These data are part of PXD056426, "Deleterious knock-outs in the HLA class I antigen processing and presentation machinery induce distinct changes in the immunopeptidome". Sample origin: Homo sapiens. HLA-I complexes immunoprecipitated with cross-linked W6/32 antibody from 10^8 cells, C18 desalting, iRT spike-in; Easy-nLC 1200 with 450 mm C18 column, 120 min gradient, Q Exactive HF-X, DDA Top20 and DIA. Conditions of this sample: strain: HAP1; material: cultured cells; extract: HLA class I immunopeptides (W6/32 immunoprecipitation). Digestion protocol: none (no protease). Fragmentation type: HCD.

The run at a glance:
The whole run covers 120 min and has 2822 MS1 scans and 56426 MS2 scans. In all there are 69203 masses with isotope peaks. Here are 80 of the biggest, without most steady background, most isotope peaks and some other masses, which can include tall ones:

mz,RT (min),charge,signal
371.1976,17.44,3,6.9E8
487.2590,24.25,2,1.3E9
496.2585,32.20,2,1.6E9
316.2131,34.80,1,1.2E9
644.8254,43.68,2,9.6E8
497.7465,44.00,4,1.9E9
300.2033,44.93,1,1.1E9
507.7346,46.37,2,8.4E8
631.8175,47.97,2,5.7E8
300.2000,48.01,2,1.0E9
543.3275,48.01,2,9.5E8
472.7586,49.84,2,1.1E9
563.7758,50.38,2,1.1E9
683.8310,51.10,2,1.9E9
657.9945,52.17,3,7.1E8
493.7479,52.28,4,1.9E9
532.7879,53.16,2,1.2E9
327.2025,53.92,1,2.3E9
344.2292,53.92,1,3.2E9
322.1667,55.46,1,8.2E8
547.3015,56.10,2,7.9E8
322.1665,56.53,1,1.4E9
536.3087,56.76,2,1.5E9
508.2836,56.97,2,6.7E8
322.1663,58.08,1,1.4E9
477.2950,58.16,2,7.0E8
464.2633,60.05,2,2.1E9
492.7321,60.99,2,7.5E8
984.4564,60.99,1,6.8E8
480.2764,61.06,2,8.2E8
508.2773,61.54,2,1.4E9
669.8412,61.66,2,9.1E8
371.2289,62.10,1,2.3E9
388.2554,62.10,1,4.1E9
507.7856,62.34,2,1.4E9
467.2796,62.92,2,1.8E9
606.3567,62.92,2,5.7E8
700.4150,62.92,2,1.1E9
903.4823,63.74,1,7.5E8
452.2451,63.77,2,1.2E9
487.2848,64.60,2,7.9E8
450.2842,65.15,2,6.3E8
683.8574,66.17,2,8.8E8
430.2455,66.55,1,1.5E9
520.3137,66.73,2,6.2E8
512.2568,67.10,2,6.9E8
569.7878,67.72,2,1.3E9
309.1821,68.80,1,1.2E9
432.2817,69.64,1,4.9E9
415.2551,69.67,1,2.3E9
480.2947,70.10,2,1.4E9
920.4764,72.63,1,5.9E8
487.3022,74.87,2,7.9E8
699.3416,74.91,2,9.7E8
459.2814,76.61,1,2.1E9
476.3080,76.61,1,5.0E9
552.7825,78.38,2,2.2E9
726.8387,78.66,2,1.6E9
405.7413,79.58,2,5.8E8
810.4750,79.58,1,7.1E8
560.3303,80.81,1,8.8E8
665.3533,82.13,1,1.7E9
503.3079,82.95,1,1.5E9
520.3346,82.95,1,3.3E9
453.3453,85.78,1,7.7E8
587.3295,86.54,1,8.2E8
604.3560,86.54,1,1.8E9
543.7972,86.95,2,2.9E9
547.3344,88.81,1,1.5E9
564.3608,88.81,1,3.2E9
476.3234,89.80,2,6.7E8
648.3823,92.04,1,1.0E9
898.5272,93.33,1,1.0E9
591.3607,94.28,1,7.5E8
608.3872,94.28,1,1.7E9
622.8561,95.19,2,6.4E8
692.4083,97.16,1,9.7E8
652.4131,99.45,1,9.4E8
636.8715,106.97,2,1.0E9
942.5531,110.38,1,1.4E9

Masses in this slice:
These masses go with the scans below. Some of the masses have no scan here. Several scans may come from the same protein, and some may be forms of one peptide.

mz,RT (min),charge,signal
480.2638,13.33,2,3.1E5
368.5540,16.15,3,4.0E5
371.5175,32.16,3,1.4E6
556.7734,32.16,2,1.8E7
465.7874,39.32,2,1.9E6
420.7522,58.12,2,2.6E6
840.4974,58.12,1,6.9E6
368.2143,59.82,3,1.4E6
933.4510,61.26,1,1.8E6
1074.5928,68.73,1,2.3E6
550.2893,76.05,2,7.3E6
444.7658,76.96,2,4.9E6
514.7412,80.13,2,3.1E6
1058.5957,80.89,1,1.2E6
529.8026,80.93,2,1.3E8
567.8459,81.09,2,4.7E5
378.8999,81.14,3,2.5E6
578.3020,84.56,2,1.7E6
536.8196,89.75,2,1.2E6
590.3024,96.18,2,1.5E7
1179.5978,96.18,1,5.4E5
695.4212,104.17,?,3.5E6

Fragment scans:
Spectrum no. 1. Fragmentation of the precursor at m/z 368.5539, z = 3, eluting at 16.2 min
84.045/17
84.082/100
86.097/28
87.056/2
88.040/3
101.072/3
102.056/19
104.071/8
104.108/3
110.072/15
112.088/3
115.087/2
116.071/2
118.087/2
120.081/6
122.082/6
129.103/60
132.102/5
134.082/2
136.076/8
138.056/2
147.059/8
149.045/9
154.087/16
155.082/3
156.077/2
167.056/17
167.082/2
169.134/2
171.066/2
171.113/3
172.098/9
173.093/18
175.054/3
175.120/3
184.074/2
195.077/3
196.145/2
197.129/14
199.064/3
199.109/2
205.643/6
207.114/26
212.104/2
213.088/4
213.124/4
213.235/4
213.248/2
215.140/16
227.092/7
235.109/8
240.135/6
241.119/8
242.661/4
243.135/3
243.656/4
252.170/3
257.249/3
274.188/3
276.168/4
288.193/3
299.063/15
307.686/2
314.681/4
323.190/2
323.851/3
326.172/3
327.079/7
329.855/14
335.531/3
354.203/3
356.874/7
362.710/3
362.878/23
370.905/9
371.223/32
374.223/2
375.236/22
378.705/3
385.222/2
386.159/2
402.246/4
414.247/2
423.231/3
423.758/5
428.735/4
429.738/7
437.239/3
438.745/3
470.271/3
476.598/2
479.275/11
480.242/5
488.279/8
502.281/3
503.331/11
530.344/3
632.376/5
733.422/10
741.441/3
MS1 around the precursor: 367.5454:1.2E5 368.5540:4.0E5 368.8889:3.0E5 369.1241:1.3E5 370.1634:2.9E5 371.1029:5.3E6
Peak identities: y(1) = 118.087, y(2) = 274.188, y(3) = 375.236, y(4) = 503.331, y(4)^2+ = 252.170, y(5) = 632.376, y(6) = 733.422, y(7)^2+ = 423.758, y(8)^2+ = 488.279, y(4)-NH3^2+ = 243.656, y(5)-H2O^2+ = 307.686, y(8)-H2O^2+ = 479.275, b(2)-H2O = 240.135, b(2)-NH3 = 241.119, b(3)-NH3 = 354.203, parent-NH3^3+ = 362.878, immonium E-H2O = 84.045, immonium K-NH3 = 84.082, immonium L/I = 86.097, immonium E = 102.056, immonium R-NH3 = 112.088
ID: KEITEKTRV, probability 99%
Protein: SNW domain-containing protein 1 (SNW1, Q13573)

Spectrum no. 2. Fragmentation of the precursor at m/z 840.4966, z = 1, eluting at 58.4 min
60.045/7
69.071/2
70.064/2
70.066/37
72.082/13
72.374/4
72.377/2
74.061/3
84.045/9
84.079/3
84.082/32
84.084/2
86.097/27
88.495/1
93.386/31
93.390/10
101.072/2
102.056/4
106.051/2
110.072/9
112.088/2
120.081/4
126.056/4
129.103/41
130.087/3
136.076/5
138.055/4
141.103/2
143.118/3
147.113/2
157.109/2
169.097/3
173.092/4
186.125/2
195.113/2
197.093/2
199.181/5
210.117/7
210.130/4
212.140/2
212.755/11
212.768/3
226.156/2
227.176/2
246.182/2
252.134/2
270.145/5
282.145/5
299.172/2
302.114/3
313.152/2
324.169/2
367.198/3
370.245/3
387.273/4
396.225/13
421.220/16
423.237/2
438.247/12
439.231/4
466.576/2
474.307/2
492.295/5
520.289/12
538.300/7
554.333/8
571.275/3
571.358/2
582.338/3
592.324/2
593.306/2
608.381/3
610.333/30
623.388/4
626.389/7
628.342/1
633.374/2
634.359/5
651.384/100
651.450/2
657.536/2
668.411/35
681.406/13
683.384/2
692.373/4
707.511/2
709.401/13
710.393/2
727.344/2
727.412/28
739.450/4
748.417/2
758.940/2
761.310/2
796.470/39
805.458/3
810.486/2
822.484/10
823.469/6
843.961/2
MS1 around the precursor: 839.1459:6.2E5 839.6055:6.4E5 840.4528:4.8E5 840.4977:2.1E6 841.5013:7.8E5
Peak identities: y(3) = 387.273, y(4) = 474.307, y(5) = 571.358, y(6) = 668.411, y(7) = 739.450, b(2) = 173.092, b(3) = 270.145, b(4) = 367.198, b(6) = 610.333, b(7) = 709.401, y(5)-NH3 = 554.333, y(6)-NH3 = 651.384, b(6)-H2O = 592.324, b(6)-NH3 = 593.306, b(7)-NH3 = 692.373, a(1) = 74.061, a(6) = 582.338, a(7) = 681.406, parent-H2O = 822.484, parent-NH3 = 823.469, int. AP-CO = 141.103, int. AP = 169.097, int. PP = 195.113, int. PPS = 282.145, int. PPSR = 438.247, immonium S = 60.045, immonium P = 70.066, immonium V = 72.082, immonium L/I = 86.097, immonium R-NH3 = 112.088
ID: TAPPSRVL, probability 99%
Protein: Stearoyl-CoA desaturase (SCD, O00767)

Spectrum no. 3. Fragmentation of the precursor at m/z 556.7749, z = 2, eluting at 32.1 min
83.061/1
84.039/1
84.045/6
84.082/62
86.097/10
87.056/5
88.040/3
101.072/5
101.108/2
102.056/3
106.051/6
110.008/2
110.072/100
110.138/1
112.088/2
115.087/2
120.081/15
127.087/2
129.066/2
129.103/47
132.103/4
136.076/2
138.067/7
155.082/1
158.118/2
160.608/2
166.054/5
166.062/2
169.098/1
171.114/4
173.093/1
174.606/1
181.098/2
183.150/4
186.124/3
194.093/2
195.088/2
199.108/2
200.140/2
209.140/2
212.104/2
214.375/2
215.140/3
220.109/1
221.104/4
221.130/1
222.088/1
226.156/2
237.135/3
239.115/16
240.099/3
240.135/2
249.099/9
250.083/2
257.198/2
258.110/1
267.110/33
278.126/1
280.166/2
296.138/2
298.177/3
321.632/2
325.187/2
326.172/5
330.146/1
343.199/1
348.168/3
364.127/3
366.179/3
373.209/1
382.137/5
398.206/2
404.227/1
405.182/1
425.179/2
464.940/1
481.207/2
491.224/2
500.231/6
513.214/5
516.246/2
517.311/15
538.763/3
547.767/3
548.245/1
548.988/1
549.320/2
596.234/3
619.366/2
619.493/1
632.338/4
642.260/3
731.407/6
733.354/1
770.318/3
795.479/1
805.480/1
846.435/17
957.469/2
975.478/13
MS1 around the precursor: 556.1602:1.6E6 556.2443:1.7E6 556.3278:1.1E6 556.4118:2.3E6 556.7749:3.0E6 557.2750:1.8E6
Peak identities: y(1) = 132.103, y(5) = 517.311, y(6) = 632.338, y(7) = 731.407, y(8) = 846.435, y(9) = 975.478, b(2) = 267.110, b(3) = 382.137, b(4) = 481.207, b(5) = 596.234, b(7)^2+ = 405.182, b(9)^2+ = 491.224, y(9)-H2O = 957.469, b(2)-H2O = 249.099, b(3)-H2O = 364.127, a(2) = 239.115, parent-H2O^2+ = 547.767, int. TA-H2O = 155.082, int. TA = 173.093, immonium E-H2O = 84.045, immonium L/I = 86.097, immonium D = 88.040, immonium E = 102.056, immonium H = 110.072, immonium R-NH3 = 112.088
ID: HEDVDGRTAL, probability 99%
Protein: Ankyrin repeat domain-containing protein 50 (ANKRD50, Q9ULJ7)

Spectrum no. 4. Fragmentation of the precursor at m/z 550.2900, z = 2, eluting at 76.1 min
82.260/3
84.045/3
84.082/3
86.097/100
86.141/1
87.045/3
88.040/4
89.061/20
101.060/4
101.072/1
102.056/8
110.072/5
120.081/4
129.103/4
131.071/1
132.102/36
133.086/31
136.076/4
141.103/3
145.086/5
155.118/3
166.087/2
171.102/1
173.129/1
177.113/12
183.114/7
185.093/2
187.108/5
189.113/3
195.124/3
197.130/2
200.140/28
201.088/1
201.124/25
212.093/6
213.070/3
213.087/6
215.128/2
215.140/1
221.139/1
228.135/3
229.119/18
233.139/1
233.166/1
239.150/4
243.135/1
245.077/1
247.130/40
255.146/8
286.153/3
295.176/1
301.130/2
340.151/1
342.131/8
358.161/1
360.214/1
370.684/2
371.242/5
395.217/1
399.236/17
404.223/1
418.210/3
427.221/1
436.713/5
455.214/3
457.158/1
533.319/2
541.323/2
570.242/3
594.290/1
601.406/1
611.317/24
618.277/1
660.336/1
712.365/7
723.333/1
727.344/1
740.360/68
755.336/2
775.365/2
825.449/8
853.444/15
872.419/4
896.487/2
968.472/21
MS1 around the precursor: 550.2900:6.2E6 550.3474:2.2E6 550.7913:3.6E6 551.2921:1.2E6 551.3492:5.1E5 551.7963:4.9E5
Peak identities: y(1) = 132.102, y(2) = 247.130, y(3) = 360.214, b(2) = 229.119, b(4) = 455.214, b(5) = 611.317, b(6) = 740.360, b(6)^2+ = 370.684, b(7) = 853.444, b(7)^2+ = 427.221, b(8) = 968.472, b(5)-NH3 = 594.290, b(6)-NH3 = 723.333, a(2) = 201.124, a(6) = 712.365, a(7) = 825.449, int. EL-CO = 215.140, int. EL = 243.135, int. ER = 286.153, int. ELD-H2O = 340.151, int. ELD = 358.161, int. REL = 399.236, immonium E-H2O = 84.045, immonium L/I = 86.097, immonium D = 88.040, immonium E = 102.056
ID: VEPERELDL, probability 85%; VREPELEDL, probability 5%
Another sequence also explains some of the peaks.
Protein: Secretogranin-2 (SCG2, P13521)
Further peaks fit a co-eluting peptide: NLPDEIYHV, charge 2, m/z 550.28; its peaks: b(2) = 228.135, y(2) = 255.146, y(3) = 418.210, y(5) = 660.336, y(6) = 775.365, y(7) = 872.419

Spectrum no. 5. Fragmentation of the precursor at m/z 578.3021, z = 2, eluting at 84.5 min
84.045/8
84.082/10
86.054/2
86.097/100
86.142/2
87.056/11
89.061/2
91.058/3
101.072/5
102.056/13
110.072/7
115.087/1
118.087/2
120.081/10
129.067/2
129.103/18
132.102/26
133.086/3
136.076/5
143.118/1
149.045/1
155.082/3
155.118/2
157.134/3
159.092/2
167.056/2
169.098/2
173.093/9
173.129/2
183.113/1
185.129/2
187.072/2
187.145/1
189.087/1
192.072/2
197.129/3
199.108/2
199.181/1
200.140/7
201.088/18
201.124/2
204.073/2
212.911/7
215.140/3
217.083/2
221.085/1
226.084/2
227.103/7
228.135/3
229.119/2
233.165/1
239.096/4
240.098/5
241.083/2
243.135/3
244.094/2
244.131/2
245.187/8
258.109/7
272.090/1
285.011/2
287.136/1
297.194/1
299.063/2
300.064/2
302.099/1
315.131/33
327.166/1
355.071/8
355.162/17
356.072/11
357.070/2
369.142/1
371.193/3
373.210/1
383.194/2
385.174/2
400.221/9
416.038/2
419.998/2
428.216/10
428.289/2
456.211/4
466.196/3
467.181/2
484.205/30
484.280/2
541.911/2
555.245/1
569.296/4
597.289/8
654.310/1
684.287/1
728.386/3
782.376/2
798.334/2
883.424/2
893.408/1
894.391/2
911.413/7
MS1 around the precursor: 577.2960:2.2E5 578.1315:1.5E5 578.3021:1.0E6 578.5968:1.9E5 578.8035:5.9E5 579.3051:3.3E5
Peak identities: y(1) = 132.102, y(2) = 245.187, y(6) = 728.386, b(2) = 201.088, b(3) = 315.131, b(4) = 428.216, b(6) = 654.310, b(7) = 782.376, b(8) = 911.413, y(4)-H2O = 484.280, b(8)-H2O = 893.408, b(8)-NH3 = 894.391, a(2) = 173.093, a(3) = 287.136, a(4) = 400.221, a(8) = 883.424, parent-H2O^2+ = 569.296, int. PE-CO = 199.108, int. NL-CO = 200.140, int. EI-CO = 215.140, int. EN-H2O = 226.084, int. PE = 227.103, int. NL = 228.135, int. EQ-H2O = 240.098, int. EI = 243.135, int. EN = 244.094, int. EQ = 258.109, int. PEQ = 355.162, int. QEI = 371.193, int. PEQE = 484.205, int. PEQEI = 597.289, immonium E-H2O = 84.045, immonium L/I = 86.097, immonium N = 87.056, immonium Q = 101.072, immonium E = 102.056
ID: AENLPEQEIL, probability 99%
Protein: Cytoplasmic dynein 1 heavy chain 1 (DYNC1H1, Q14204)

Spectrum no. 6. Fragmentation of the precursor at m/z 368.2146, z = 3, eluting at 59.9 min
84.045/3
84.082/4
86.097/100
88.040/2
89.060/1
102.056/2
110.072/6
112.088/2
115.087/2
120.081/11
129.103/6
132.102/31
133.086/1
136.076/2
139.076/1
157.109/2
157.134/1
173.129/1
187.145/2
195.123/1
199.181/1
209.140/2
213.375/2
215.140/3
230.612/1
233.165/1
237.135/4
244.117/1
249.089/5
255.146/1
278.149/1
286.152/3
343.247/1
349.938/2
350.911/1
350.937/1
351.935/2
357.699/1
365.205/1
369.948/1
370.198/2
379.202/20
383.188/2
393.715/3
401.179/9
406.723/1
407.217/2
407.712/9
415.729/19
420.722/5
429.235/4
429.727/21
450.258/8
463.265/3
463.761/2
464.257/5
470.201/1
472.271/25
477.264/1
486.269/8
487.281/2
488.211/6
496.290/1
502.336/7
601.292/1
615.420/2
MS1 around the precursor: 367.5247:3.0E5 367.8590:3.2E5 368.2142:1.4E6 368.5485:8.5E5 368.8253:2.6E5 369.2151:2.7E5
Peak identities: y(1) = 132.102, y(4) = 502.336, y(5) = 615.420, b(2) = 286.152, b(3) = 401.179, b(4) = 488.211, b(5) = 601.292, b(6)^2+ = 379.202, b(7)^2+ = 429.727, b(8)^2+ = 486.269, b(4)-H2O = 470.201, b(6)-H2O^2+ = 370.198, b(7)-H2O^2+ = 420.722, b(8)-H2O^2+ = 477.264, int. TL-CO = 187.145, int. TL = 215.140, immonium E-H2O = 84.045, immonium L/I = 86.097, immonium D = 88.040, immonium E = 102.056, immonium R-NH3 = 112.088
ID: REDSIRTLL, probability 99%
Protein: Ankyrin repeat domain-containing protein 50 (ANKRD50, Q9ULJ7)

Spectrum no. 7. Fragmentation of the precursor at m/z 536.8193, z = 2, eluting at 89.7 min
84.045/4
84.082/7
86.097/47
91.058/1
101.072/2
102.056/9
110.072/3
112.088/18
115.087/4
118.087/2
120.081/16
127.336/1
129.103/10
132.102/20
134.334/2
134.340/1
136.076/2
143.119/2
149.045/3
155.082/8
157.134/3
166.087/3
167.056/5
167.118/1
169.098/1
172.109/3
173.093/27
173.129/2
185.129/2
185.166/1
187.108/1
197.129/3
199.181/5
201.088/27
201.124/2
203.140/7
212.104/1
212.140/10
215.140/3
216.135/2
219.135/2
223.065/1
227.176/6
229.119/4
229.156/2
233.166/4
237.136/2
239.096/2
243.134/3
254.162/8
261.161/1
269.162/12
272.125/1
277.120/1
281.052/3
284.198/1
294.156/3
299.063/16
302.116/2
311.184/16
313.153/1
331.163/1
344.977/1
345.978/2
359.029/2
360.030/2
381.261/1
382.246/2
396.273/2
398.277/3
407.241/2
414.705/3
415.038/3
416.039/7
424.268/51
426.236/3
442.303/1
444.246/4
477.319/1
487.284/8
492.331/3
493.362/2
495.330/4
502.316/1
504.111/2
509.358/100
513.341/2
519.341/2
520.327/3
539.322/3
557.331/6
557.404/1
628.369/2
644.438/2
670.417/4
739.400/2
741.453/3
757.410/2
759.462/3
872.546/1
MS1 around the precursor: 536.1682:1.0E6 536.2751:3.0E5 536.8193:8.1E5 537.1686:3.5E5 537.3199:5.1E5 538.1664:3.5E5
Peak identities: y(1) = 132.102, y(2) = 203.140, y(5) = 557.404, y(6) = 644.438, y(7) = 759.462, y(8) = 872.546, b(2) = 201.088, b(7) = 757.410, y(2)-H2O = 185.129, y(7)-H2O = 741.453, b(7)-H2O = 739.400, a(2) = 173.093, int. DSK-H2O = 313.153, int. DSK = 331.163, int. SKIL = 442.303, int. LDSK = 444.246, immonium E-H2O = 84.045, immonium K-NH3 = 84.082, immonium L/I = 86.097, immonium E = 102.056
ID: AELDSKILAL, probability 99%
Protein: Zinc finger transcription factor Trps1 (TRPS1, Q9UHF7)

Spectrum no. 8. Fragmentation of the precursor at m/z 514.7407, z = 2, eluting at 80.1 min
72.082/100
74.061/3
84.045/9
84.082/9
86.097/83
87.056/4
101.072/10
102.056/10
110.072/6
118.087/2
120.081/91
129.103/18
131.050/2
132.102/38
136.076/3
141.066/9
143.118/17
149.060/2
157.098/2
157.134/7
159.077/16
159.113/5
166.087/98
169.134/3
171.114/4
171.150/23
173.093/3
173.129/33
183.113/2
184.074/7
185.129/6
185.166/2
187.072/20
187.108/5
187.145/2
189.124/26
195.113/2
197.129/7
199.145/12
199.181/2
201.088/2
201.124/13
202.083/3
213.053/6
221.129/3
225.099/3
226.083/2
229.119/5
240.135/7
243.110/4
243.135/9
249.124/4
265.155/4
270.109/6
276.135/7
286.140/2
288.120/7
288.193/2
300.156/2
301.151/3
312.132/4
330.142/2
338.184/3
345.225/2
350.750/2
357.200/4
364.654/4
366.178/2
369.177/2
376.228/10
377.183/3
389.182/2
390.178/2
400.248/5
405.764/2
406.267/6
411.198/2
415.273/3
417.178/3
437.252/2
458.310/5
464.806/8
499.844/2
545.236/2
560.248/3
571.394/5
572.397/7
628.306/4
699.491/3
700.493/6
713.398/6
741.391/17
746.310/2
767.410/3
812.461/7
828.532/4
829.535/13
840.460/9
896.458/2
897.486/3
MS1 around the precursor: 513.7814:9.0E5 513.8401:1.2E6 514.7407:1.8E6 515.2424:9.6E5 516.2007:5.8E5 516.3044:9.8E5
Peak identities: y(1) = 166.087, y(2) = 265.155, b(2) = 187.072, b(3) = 288.120, b(3)-H2O = 270.109, b(4)-H2O = 417.178, b(5)-H2O = 545.236, b(7)-H2O = 746.310, a(2) = 159.077, int. NSV = 301.151, int. QNS-H2O = 312.132, int. QNS = 330.142, int. TFQ = 377.183, int. FQN = 390.178, immonium V = 72.082, immonium T = 74.061, immonium E-H2O = 84.045, immonium N = 87.056, immonium Q = 101.072, immonium E = 102.056, immonium F = 120.081
ID: GETFQNSVF, probability 90%
Protein: Stearoyl-CoA desaturase (SCD, O00767)
Further peaks fit a co-eluting peptide: VVEKLIRGL, charge 2, m/z 513.84; its peaks: y(1) = 132.102, y(2) = 189.124, b(2) = 199.145, y(3) = 345.225, y(4) = 458.310, y(5) = 571.394, y(6) = 699.491, y(7) = 828.532

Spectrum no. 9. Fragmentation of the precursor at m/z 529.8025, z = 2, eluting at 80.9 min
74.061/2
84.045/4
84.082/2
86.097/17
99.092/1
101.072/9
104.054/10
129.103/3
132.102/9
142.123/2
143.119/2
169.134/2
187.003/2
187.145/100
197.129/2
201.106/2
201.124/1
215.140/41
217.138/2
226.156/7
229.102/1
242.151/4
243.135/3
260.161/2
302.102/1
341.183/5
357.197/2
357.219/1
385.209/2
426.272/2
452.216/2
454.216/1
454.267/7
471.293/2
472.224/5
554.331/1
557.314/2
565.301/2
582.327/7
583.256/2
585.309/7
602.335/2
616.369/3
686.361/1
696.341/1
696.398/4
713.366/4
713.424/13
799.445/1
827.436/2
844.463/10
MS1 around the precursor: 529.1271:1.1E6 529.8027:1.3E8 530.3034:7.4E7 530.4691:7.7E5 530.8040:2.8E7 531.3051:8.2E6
Peak identities: y(1) = 132.102, y(2) = 260.161, y(5) = 616.369, y(6) = 713.424, y(6)^2+ = 357.219, y(7) = 844.463, b(2) = 215.140, b(6) = 686.361, b(7) = 799.445, y(2)-H2O = 242.151, y(2)-NH3 = 243.135, y(6)-NH3 = 696.398, y(7)-NH3 = 827.436, b(2)-H2O = 197.129, a(1) = 74.061, a(2) = 187.145, int. MP-CO = 201.106, int. PK = 226.156, int. MP = 229.102, int. PKD = 341.183, int. MPK = 357.197, int. PKDI = 454.267, int. MPKD = 472.224, int. PKDIQ = 582.327, immonium Q-NH3 = 84.045, immonium K-NH3 = 84.082, immonium L/I = 86.097, immonium Q = 101.072, immonium M = 104.054
ID: TIMPKDIQL, probability 99%
Protein: Histone H3.3 (H3-3A, P84243) (or a close relative)

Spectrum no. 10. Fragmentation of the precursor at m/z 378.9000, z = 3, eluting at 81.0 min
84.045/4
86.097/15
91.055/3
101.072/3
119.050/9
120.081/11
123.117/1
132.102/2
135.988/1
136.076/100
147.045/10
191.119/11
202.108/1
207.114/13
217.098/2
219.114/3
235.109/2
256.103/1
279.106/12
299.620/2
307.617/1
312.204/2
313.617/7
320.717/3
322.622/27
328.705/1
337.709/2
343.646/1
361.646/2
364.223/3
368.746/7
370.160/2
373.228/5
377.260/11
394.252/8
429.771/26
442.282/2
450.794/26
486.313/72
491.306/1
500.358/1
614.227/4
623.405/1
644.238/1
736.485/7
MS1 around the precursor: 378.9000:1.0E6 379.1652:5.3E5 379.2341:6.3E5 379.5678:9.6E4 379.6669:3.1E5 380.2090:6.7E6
Peak identities: y(1) = 132.102, y(4) = 500.358, y(6)^2+ = 377.260, y(7)^2+ = 450.794, y(8)^2+ = 486.313, b(2) = 235.109, y(6)-NH3 = 736.485, y(6)-NH3^2+ = 368.746, y(7)-NH3^2+ = 442.282, b(2)-H2O = 217.098, a(2) = 207.114, int. AF-CO = 191.119, int. AF = 219.114, immonium L/I = 86.097, immonium F = 120.081, immonium Y = 136.076
ID: YAFPRVRII, probability 99%
Protein: Uridine-cytidine kinase-like 1 (UCKL1, Q9NWZ5)

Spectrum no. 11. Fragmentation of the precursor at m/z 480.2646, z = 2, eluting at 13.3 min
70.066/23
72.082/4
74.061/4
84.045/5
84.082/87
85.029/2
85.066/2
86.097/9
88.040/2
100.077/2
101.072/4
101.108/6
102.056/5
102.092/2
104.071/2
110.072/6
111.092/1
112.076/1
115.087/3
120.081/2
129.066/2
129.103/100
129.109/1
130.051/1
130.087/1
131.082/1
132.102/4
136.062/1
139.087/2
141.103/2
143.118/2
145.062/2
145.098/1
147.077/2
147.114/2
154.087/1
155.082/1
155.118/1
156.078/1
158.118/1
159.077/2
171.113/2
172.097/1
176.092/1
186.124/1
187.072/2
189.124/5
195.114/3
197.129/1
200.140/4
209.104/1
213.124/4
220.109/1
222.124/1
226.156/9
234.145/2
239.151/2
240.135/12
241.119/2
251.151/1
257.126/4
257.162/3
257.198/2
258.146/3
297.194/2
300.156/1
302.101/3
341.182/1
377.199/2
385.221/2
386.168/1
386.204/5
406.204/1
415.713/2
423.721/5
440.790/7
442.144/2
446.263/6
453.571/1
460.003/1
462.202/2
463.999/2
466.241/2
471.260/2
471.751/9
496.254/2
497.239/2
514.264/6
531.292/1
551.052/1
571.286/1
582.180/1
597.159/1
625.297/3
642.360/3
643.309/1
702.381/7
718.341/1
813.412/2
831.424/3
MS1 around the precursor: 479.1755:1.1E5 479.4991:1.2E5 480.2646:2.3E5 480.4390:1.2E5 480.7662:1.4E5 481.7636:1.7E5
Peak identities: y(1) = 132.102, y(2) = 189.124, y(4) = 446.263, y(7) = 702.381, y(8) = 831.424, b(2) = 258.146, b(4) = 386.204, b(5) = 514.264, b(6) = 642.360, y(2)-H2O = 171.113, y(3)-H2O = 300.156, y(8)-H2O = 813.412, b(2)-H2O = 240.135, b(2)-NH3 = 241.119, b(5)-H2O = 496.254, b(5)-NH3 = 497.239, b(7)-H2O^2+ = 377.199, b(8)-NH3^2+ = 406.204, a(1) = 101.108, parent-H2O^2+ = 471.260, parent-NH3^2+ = 471.751, immonium E-H2O = 84.045, immonium K-NH3 = 84.082, immonium L/I = 86.097, immonium Q = 101.072, immonium E = 102.056
ID: KEGAQKEGL, probability 99%
Protein: Cytoplasmic dynein 1 heavy chain 1 (DYNC1H1, Q14204)

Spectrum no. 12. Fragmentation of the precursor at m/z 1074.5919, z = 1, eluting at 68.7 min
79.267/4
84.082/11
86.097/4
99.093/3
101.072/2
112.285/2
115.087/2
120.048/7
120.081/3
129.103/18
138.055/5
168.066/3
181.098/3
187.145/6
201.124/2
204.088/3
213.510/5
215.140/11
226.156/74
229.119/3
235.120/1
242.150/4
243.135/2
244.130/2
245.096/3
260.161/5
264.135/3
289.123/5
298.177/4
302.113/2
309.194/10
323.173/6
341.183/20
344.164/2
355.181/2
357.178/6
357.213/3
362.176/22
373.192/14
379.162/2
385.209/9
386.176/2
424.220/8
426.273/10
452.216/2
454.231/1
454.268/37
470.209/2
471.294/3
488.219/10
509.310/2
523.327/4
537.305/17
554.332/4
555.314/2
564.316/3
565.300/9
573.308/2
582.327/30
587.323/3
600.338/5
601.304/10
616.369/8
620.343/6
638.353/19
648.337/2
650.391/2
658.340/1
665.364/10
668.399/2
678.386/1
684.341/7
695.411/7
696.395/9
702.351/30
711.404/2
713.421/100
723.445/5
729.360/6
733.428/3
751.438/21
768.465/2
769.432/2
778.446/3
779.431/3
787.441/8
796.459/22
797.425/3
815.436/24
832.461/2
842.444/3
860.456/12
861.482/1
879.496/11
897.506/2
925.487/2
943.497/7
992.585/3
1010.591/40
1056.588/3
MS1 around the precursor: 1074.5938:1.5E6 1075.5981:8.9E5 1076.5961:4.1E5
Against scan 9, the neutral mass is about 15.99 Da heavier. Shared peaks include that scan's b(2), y(2), y(5) and y(6). Moved by the same mass: scan 9's b(6) to 702.351, b(7) to 815.436, y(7) to 860.456.
Peak identities: y(2) = 260.161, y(5) = 616.369, y(6) = 713.421, y(7) = 860.456, b(2) = 215.140, b(3) = 362.176, b(5) = 587.323, b(6) = 702.351, b(7) = 815.436, b(8) = 943.497, y(2)-H2O = 242.150, y(6)-H2O = 695.411, y(6)-NH3 = 696.395, y(7)-CH4SO = 796.459, y(7)-H2O = 842.444, b(3)-CH4SO = 298.177, b(5)-CH4SO = 523.327, b(6)-CH4SO = 638.353, b(6)-H2O = 684.341, b(7)-CH4SO = 751.438, b(7)-H2O = 797.425, b(8)-CH4SO = 879.496, b(8)-H2O = 925.487, a(2) = 187.145, a(7) = 787.441, parent-CH4SO = 1010.591, parent-H2O = 1056.588, int. PKD = 341.183, int. DIQ = 357.178, int. KDI = 357.213, int. M[Oxidation]PK = 373.192, int. PKDI = 454.268, int. M[Oxidation]PKD = 488.219, int. PKDIQ = 582.327, immonium K-NH3 = 84.082, immonium L/I = 86.097, immonium Q = 101.072
ID: TIM[Oxidation]PKDIQL, probability 99%
Protein: Histone H3.3 (H3-3A, P84243) (or a close relative)

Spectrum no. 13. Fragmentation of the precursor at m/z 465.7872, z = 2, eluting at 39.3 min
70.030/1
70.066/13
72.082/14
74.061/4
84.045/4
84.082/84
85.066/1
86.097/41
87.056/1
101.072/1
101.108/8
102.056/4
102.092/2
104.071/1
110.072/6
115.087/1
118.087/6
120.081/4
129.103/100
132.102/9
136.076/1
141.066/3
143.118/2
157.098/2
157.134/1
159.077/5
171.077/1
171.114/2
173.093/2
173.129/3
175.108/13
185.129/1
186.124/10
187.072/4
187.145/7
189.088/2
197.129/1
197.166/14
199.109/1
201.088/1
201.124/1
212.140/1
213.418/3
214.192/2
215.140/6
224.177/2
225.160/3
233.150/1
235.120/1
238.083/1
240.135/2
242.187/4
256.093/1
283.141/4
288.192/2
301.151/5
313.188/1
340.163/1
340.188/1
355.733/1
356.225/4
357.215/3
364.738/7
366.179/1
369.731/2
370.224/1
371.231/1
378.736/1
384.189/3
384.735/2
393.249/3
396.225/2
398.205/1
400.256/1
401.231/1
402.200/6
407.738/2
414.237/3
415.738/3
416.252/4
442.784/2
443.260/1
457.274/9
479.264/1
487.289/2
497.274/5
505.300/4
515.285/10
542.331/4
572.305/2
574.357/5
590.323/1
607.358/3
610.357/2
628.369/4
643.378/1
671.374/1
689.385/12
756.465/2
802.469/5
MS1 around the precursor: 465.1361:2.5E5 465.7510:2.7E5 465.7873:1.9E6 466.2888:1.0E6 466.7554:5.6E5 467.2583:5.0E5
Peak identities: y(1) = 118.087, y(2) = 175.108, y(3) = 288.192, y(6) = 574.357, y(7) = 689.385, y(8) = 802.469, b(2) = 242.187, b(3) = 357.215, b(4) = 414.237, b(5) = 542.331, b(6) = 643.378, b(7) = 756.465, b(7)^2+ = 378.736, y(2)-H2O = 157.098, y(4)-H2O = 371.231, y(7)-H2O = 671.374, b(2)-H2O = 224.177, b(2)-NH3 = 225.160, b(3)-NH3 = 340.188, b(4)-H2O = 396.225, b(4)-NH3^2+ = 199.109, b(6)-H2O^2+ = 313.188, b(7)-H2O^2+ = 369.731, b(7)-NH3^2+ = 370.224, a(1) = 101.108, a(2) = 214.192, parent-NH3^2+ = 457.274, int. DGK = 301.151, int. GKTI = 400.256, int. DGKT = 402.200, immonium V = 72.082, immonium T = 74.061, immonium K-NH3 = 84.082, immonium L/I = 86.097
ID: KIDGKTIGV, probability 99%
Protein: RNA-binding protein 5 (RBM5, P52756)

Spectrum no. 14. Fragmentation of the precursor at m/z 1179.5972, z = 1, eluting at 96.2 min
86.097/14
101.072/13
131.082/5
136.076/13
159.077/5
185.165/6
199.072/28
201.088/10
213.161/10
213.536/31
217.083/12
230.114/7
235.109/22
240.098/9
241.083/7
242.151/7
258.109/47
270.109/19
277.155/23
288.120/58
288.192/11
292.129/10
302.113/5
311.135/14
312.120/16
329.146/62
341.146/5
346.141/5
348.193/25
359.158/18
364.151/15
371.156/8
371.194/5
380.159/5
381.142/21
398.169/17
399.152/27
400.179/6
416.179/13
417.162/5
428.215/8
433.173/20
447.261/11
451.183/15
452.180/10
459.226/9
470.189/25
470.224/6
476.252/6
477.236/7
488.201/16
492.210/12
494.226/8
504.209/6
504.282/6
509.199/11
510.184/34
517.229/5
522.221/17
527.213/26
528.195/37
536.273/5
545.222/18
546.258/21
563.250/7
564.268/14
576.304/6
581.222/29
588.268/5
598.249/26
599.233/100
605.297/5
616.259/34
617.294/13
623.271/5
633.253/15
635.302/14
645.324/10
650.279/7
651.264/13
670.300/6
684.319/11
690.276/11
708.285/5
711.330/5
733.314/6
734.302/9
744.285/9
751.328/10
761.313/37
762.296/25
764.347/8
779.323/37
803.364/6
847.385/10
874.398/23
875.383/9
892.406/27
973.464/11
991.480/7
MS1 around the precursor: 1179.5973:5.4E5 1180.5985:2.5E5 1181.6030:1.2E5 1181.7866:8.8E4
Peak identities: y(3) = 288.192, b(2) = 258.109, b(3) = 329.146, b(4) = 416.179, b(5) = 545.222, b(6) = 616.259, b(7) = 779.323, b(8) = 892.406, b(9) = 991.480, b(5)-H2O = 527.213, b(5)-NH3 = 528.195, b(6)-H2O = 598.249, b(6)-NH3 = 599.233, b(7)-H2O = 761.313, b(7)-NH3 = 762.296, b(8)-H2O = 874.398, b(8)-NH3 = 875.383, b(9)-H2O = 973.464, a(1) = 101.072, a(2) = 230.114, a(5) = 517.229, a(6) = 588.268, a(7) = 751.328, int. EAS-H2O = 270.109, int. EAS = 288.120, int. EAY-H2O = 346.141, int. AYL = 348.193, int. ASEA = 359.158, int. EAY = 364.151, int. EASE = 417.162, int. AYLV = 447.261, int. SEAY = 451.183, int. EAYL = 477.236, immonium L/I = 86.097, immonium Y = 136.076
ID: QEASEAYLVGL, probability 99%
Protein: Histone H3.3 (H3-3A, P84243) (or a close relative)

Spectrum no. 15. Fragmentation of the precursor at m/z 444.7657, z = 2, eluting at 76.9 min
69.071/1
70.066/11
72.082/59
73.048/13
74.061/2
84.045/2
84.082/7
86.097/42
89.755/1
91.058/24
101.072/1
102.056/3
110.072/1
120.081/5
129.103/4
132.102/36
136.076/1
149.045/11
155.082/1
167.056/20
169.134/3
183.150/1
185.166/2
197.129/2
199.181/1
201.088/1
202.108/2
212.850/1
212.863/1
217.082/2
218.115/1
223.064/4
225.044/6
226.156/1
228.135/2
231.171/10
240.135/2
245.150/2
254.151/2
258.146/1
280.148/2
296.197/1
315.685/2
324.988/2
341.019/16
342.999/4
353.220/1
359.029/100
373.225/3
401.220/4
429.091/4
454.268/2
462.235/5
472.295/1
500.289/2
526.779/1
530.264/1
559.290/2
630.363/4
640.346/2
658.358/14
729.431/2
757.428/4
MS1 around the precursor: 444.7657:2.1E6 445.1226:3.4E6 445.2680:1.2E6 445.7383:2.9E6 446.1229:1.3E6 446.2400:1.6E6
Peak identities: y(1) = 132.102, y(2) = 231.171, b(2) = 258.146, b(4) = 462.235, b(5) = 559.290, b(5)^2+ = 280.148, b(6) = 658.358, b(7) = 757.428, b(2)-H2O = 240.135, b(6)-H2O = 640.346, a(6) = 630.363, a(7) = 729.431, int. GP = 155.082, int. PV-CO = 169.134, int. PV = 197.129, int. GPV = 254.151, int. PVV = 296.197, int. GPVV = 353.220, int. FGPV = 401.220, immonium P = 70.066, immonium V = 72.082, immonium E-H2O = 84.045, immonium K-NH3 = 84.082, immonium L/I = 86.097, immonium E = 102.056, immonium F = 120.081
ID: KEFGPVVI, probability 98%
Protein: Cytoplasmic dynein 1 heavy chain 1 (DYNC1H1, Q14204)

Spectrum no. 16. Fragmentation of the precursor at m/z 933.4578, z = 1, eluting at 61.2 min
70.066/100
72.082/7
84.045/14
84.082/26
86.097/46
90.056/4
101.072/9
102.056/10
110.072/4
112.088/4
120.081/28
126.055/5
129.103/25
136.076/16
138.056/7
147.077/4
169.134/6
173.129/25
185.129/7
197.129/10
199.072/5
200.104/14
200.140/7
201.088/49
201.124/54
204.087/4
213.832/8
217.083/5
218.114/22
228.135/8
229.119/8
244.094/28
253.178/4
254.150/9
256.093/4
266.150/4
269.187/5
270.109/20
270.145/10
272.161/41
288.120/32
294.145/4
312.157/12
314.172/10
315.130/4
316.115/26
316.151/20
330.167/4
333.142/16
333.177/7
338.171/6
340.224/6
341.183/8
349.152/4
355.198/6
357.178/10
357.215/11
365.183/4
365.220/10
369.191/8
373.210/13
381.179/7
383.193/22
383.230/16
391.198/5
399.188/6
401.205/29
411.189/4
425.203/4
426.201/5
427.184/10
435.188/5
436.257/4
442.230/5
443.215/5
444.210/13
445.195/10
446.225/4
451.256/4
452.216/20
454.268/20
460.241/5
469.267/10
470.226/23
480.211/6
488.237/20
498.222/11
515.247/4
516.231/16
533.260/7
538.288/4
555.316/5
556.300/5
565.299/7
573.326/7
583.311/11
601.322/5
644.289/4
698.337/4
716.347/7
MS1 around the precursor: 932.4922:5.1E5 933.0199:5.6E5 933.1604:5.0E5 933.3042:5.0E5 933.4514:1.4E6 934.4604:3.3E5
Peak identities: y(1) = 90.056, y(2) = 218.114, y(3) = 333.142, y(4) = 446.225, y(5) = 533.260, b(2) = 201.124, b(3) = 272.161, b(4) = 401.205, b(5) = 488.237, b(6) = 601.322, b(7) = 716.347, y(2)-H2O = 200.104, y(3)-H2O = 315.130, y(5)-H2O = 515.247, y(5)-NH3 = 516.231, y(6)-H2O = 644.289, b(4)-H2O = 383.193, b(5)-H2O = 470.226, b(6)-H2O = 583.311, b(7)-H2O = 698.337, a(2) = 173.129, a(4) = 373.210, a(5) = 460.241, a(6) = 573.326, int. AES-H2O = 270.109, int. AES = 288.120, int. ESL-H2O = 312.157, int. LAE = 314.172, int. SLD = 316.151, int. ESL = 330.167, int. LDQ = 357.178, int. SLDQ = 444.210, int. ESLD = 445.195, immonium E-H2O = 84.045, immonium L/I = 86.097, immonium Q = 101.072, immonium E = 102.056
ID: SLAESLDQA, probability 99%
Protein: Exosome complex exonuclease RRP44 (DIS3, Q9Y2L1)

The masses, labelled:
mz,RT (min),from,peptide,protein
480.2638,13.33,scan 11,KEGAQKEGL,DYNC1H1
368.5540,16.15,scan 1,KEITEKTRV,SNW1
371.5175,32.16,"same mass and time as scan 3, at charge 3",HEDVDGRTAL,ANKRD50
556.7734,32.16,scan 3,HEDVDGRTAL,ANKRD50
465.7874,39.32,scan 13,KIDGKTIGV,RBM5
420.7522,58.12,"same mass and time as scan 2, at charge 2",TAPPSRVL,SCD
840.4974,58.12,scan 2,TAPPSRVL,SCD
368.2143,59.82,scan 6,REDSIRTLL,ANKRD50
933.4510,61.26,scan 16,SLAESLDQA,DIS3
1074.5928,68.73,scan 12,TIM[Oxidation]PKDIQL,H3-3A (or a close relative)
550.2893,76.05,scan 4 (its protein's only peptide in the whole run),VEPERELDL,SCG2 (rests on one peptide)
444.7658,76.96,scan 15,KEFGPVVI,DYNC1H1
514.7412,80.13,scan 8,GETFQNSVF,SCD
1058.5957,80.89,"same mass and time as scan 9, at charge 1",TIMPKDIQL,H3-3A (or a close relative)
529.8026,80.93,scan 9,TIMPKDIQL,H3-3A (or a close relative)
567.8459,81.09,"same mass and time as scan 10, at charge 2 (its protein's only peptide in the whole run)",YAFPRVRII,UCKL1 (rests on one peptide)
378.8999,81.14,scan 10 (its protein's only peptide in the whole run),YAFPRVRII,UCKL1 (rests on one peptide)
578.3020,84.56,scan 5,AENLPEQEIL,DYNC1H1
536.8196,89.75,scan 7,AELDSKILAL,TRPS1
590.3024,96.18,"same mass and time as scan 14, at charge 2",QEASEAYLVGL,H3-3A (or a close relative)
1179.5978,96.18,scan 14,QEASEAYLVGL,H3-3A (or a close relative)
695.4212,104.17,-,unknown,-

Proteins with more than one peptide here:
- Scans 2 and 8: 2 peptides of Stearoyl-CoA desaturase (SCD, O00767). These scans cover residues 21-28 and 239-247 of its 359 residues.
- Scans 3 and 6: 2 peptides of Ankyrin repeat domain-containing protein 50 (ANKRD50, Q9ULJ7). These scans cover residues 524-532 and 705-714 of its 1429 residues.
- Scans 5, 11 and 15: 3 peptides of Cytoplasmic dynein 1 heavy chain 1 (DYNC1H1, Q14204). These scans cover residues 1100-1107, 2128-2137 and 3034-3042 of its 4646 residues.
- Scans 9, 12 and 14: 2 peptides of Histone H3.3 (H3-3A, P84243). These scans cover residues 94-104 and 119-127 of its 136 residues. Each could also come from a close relative.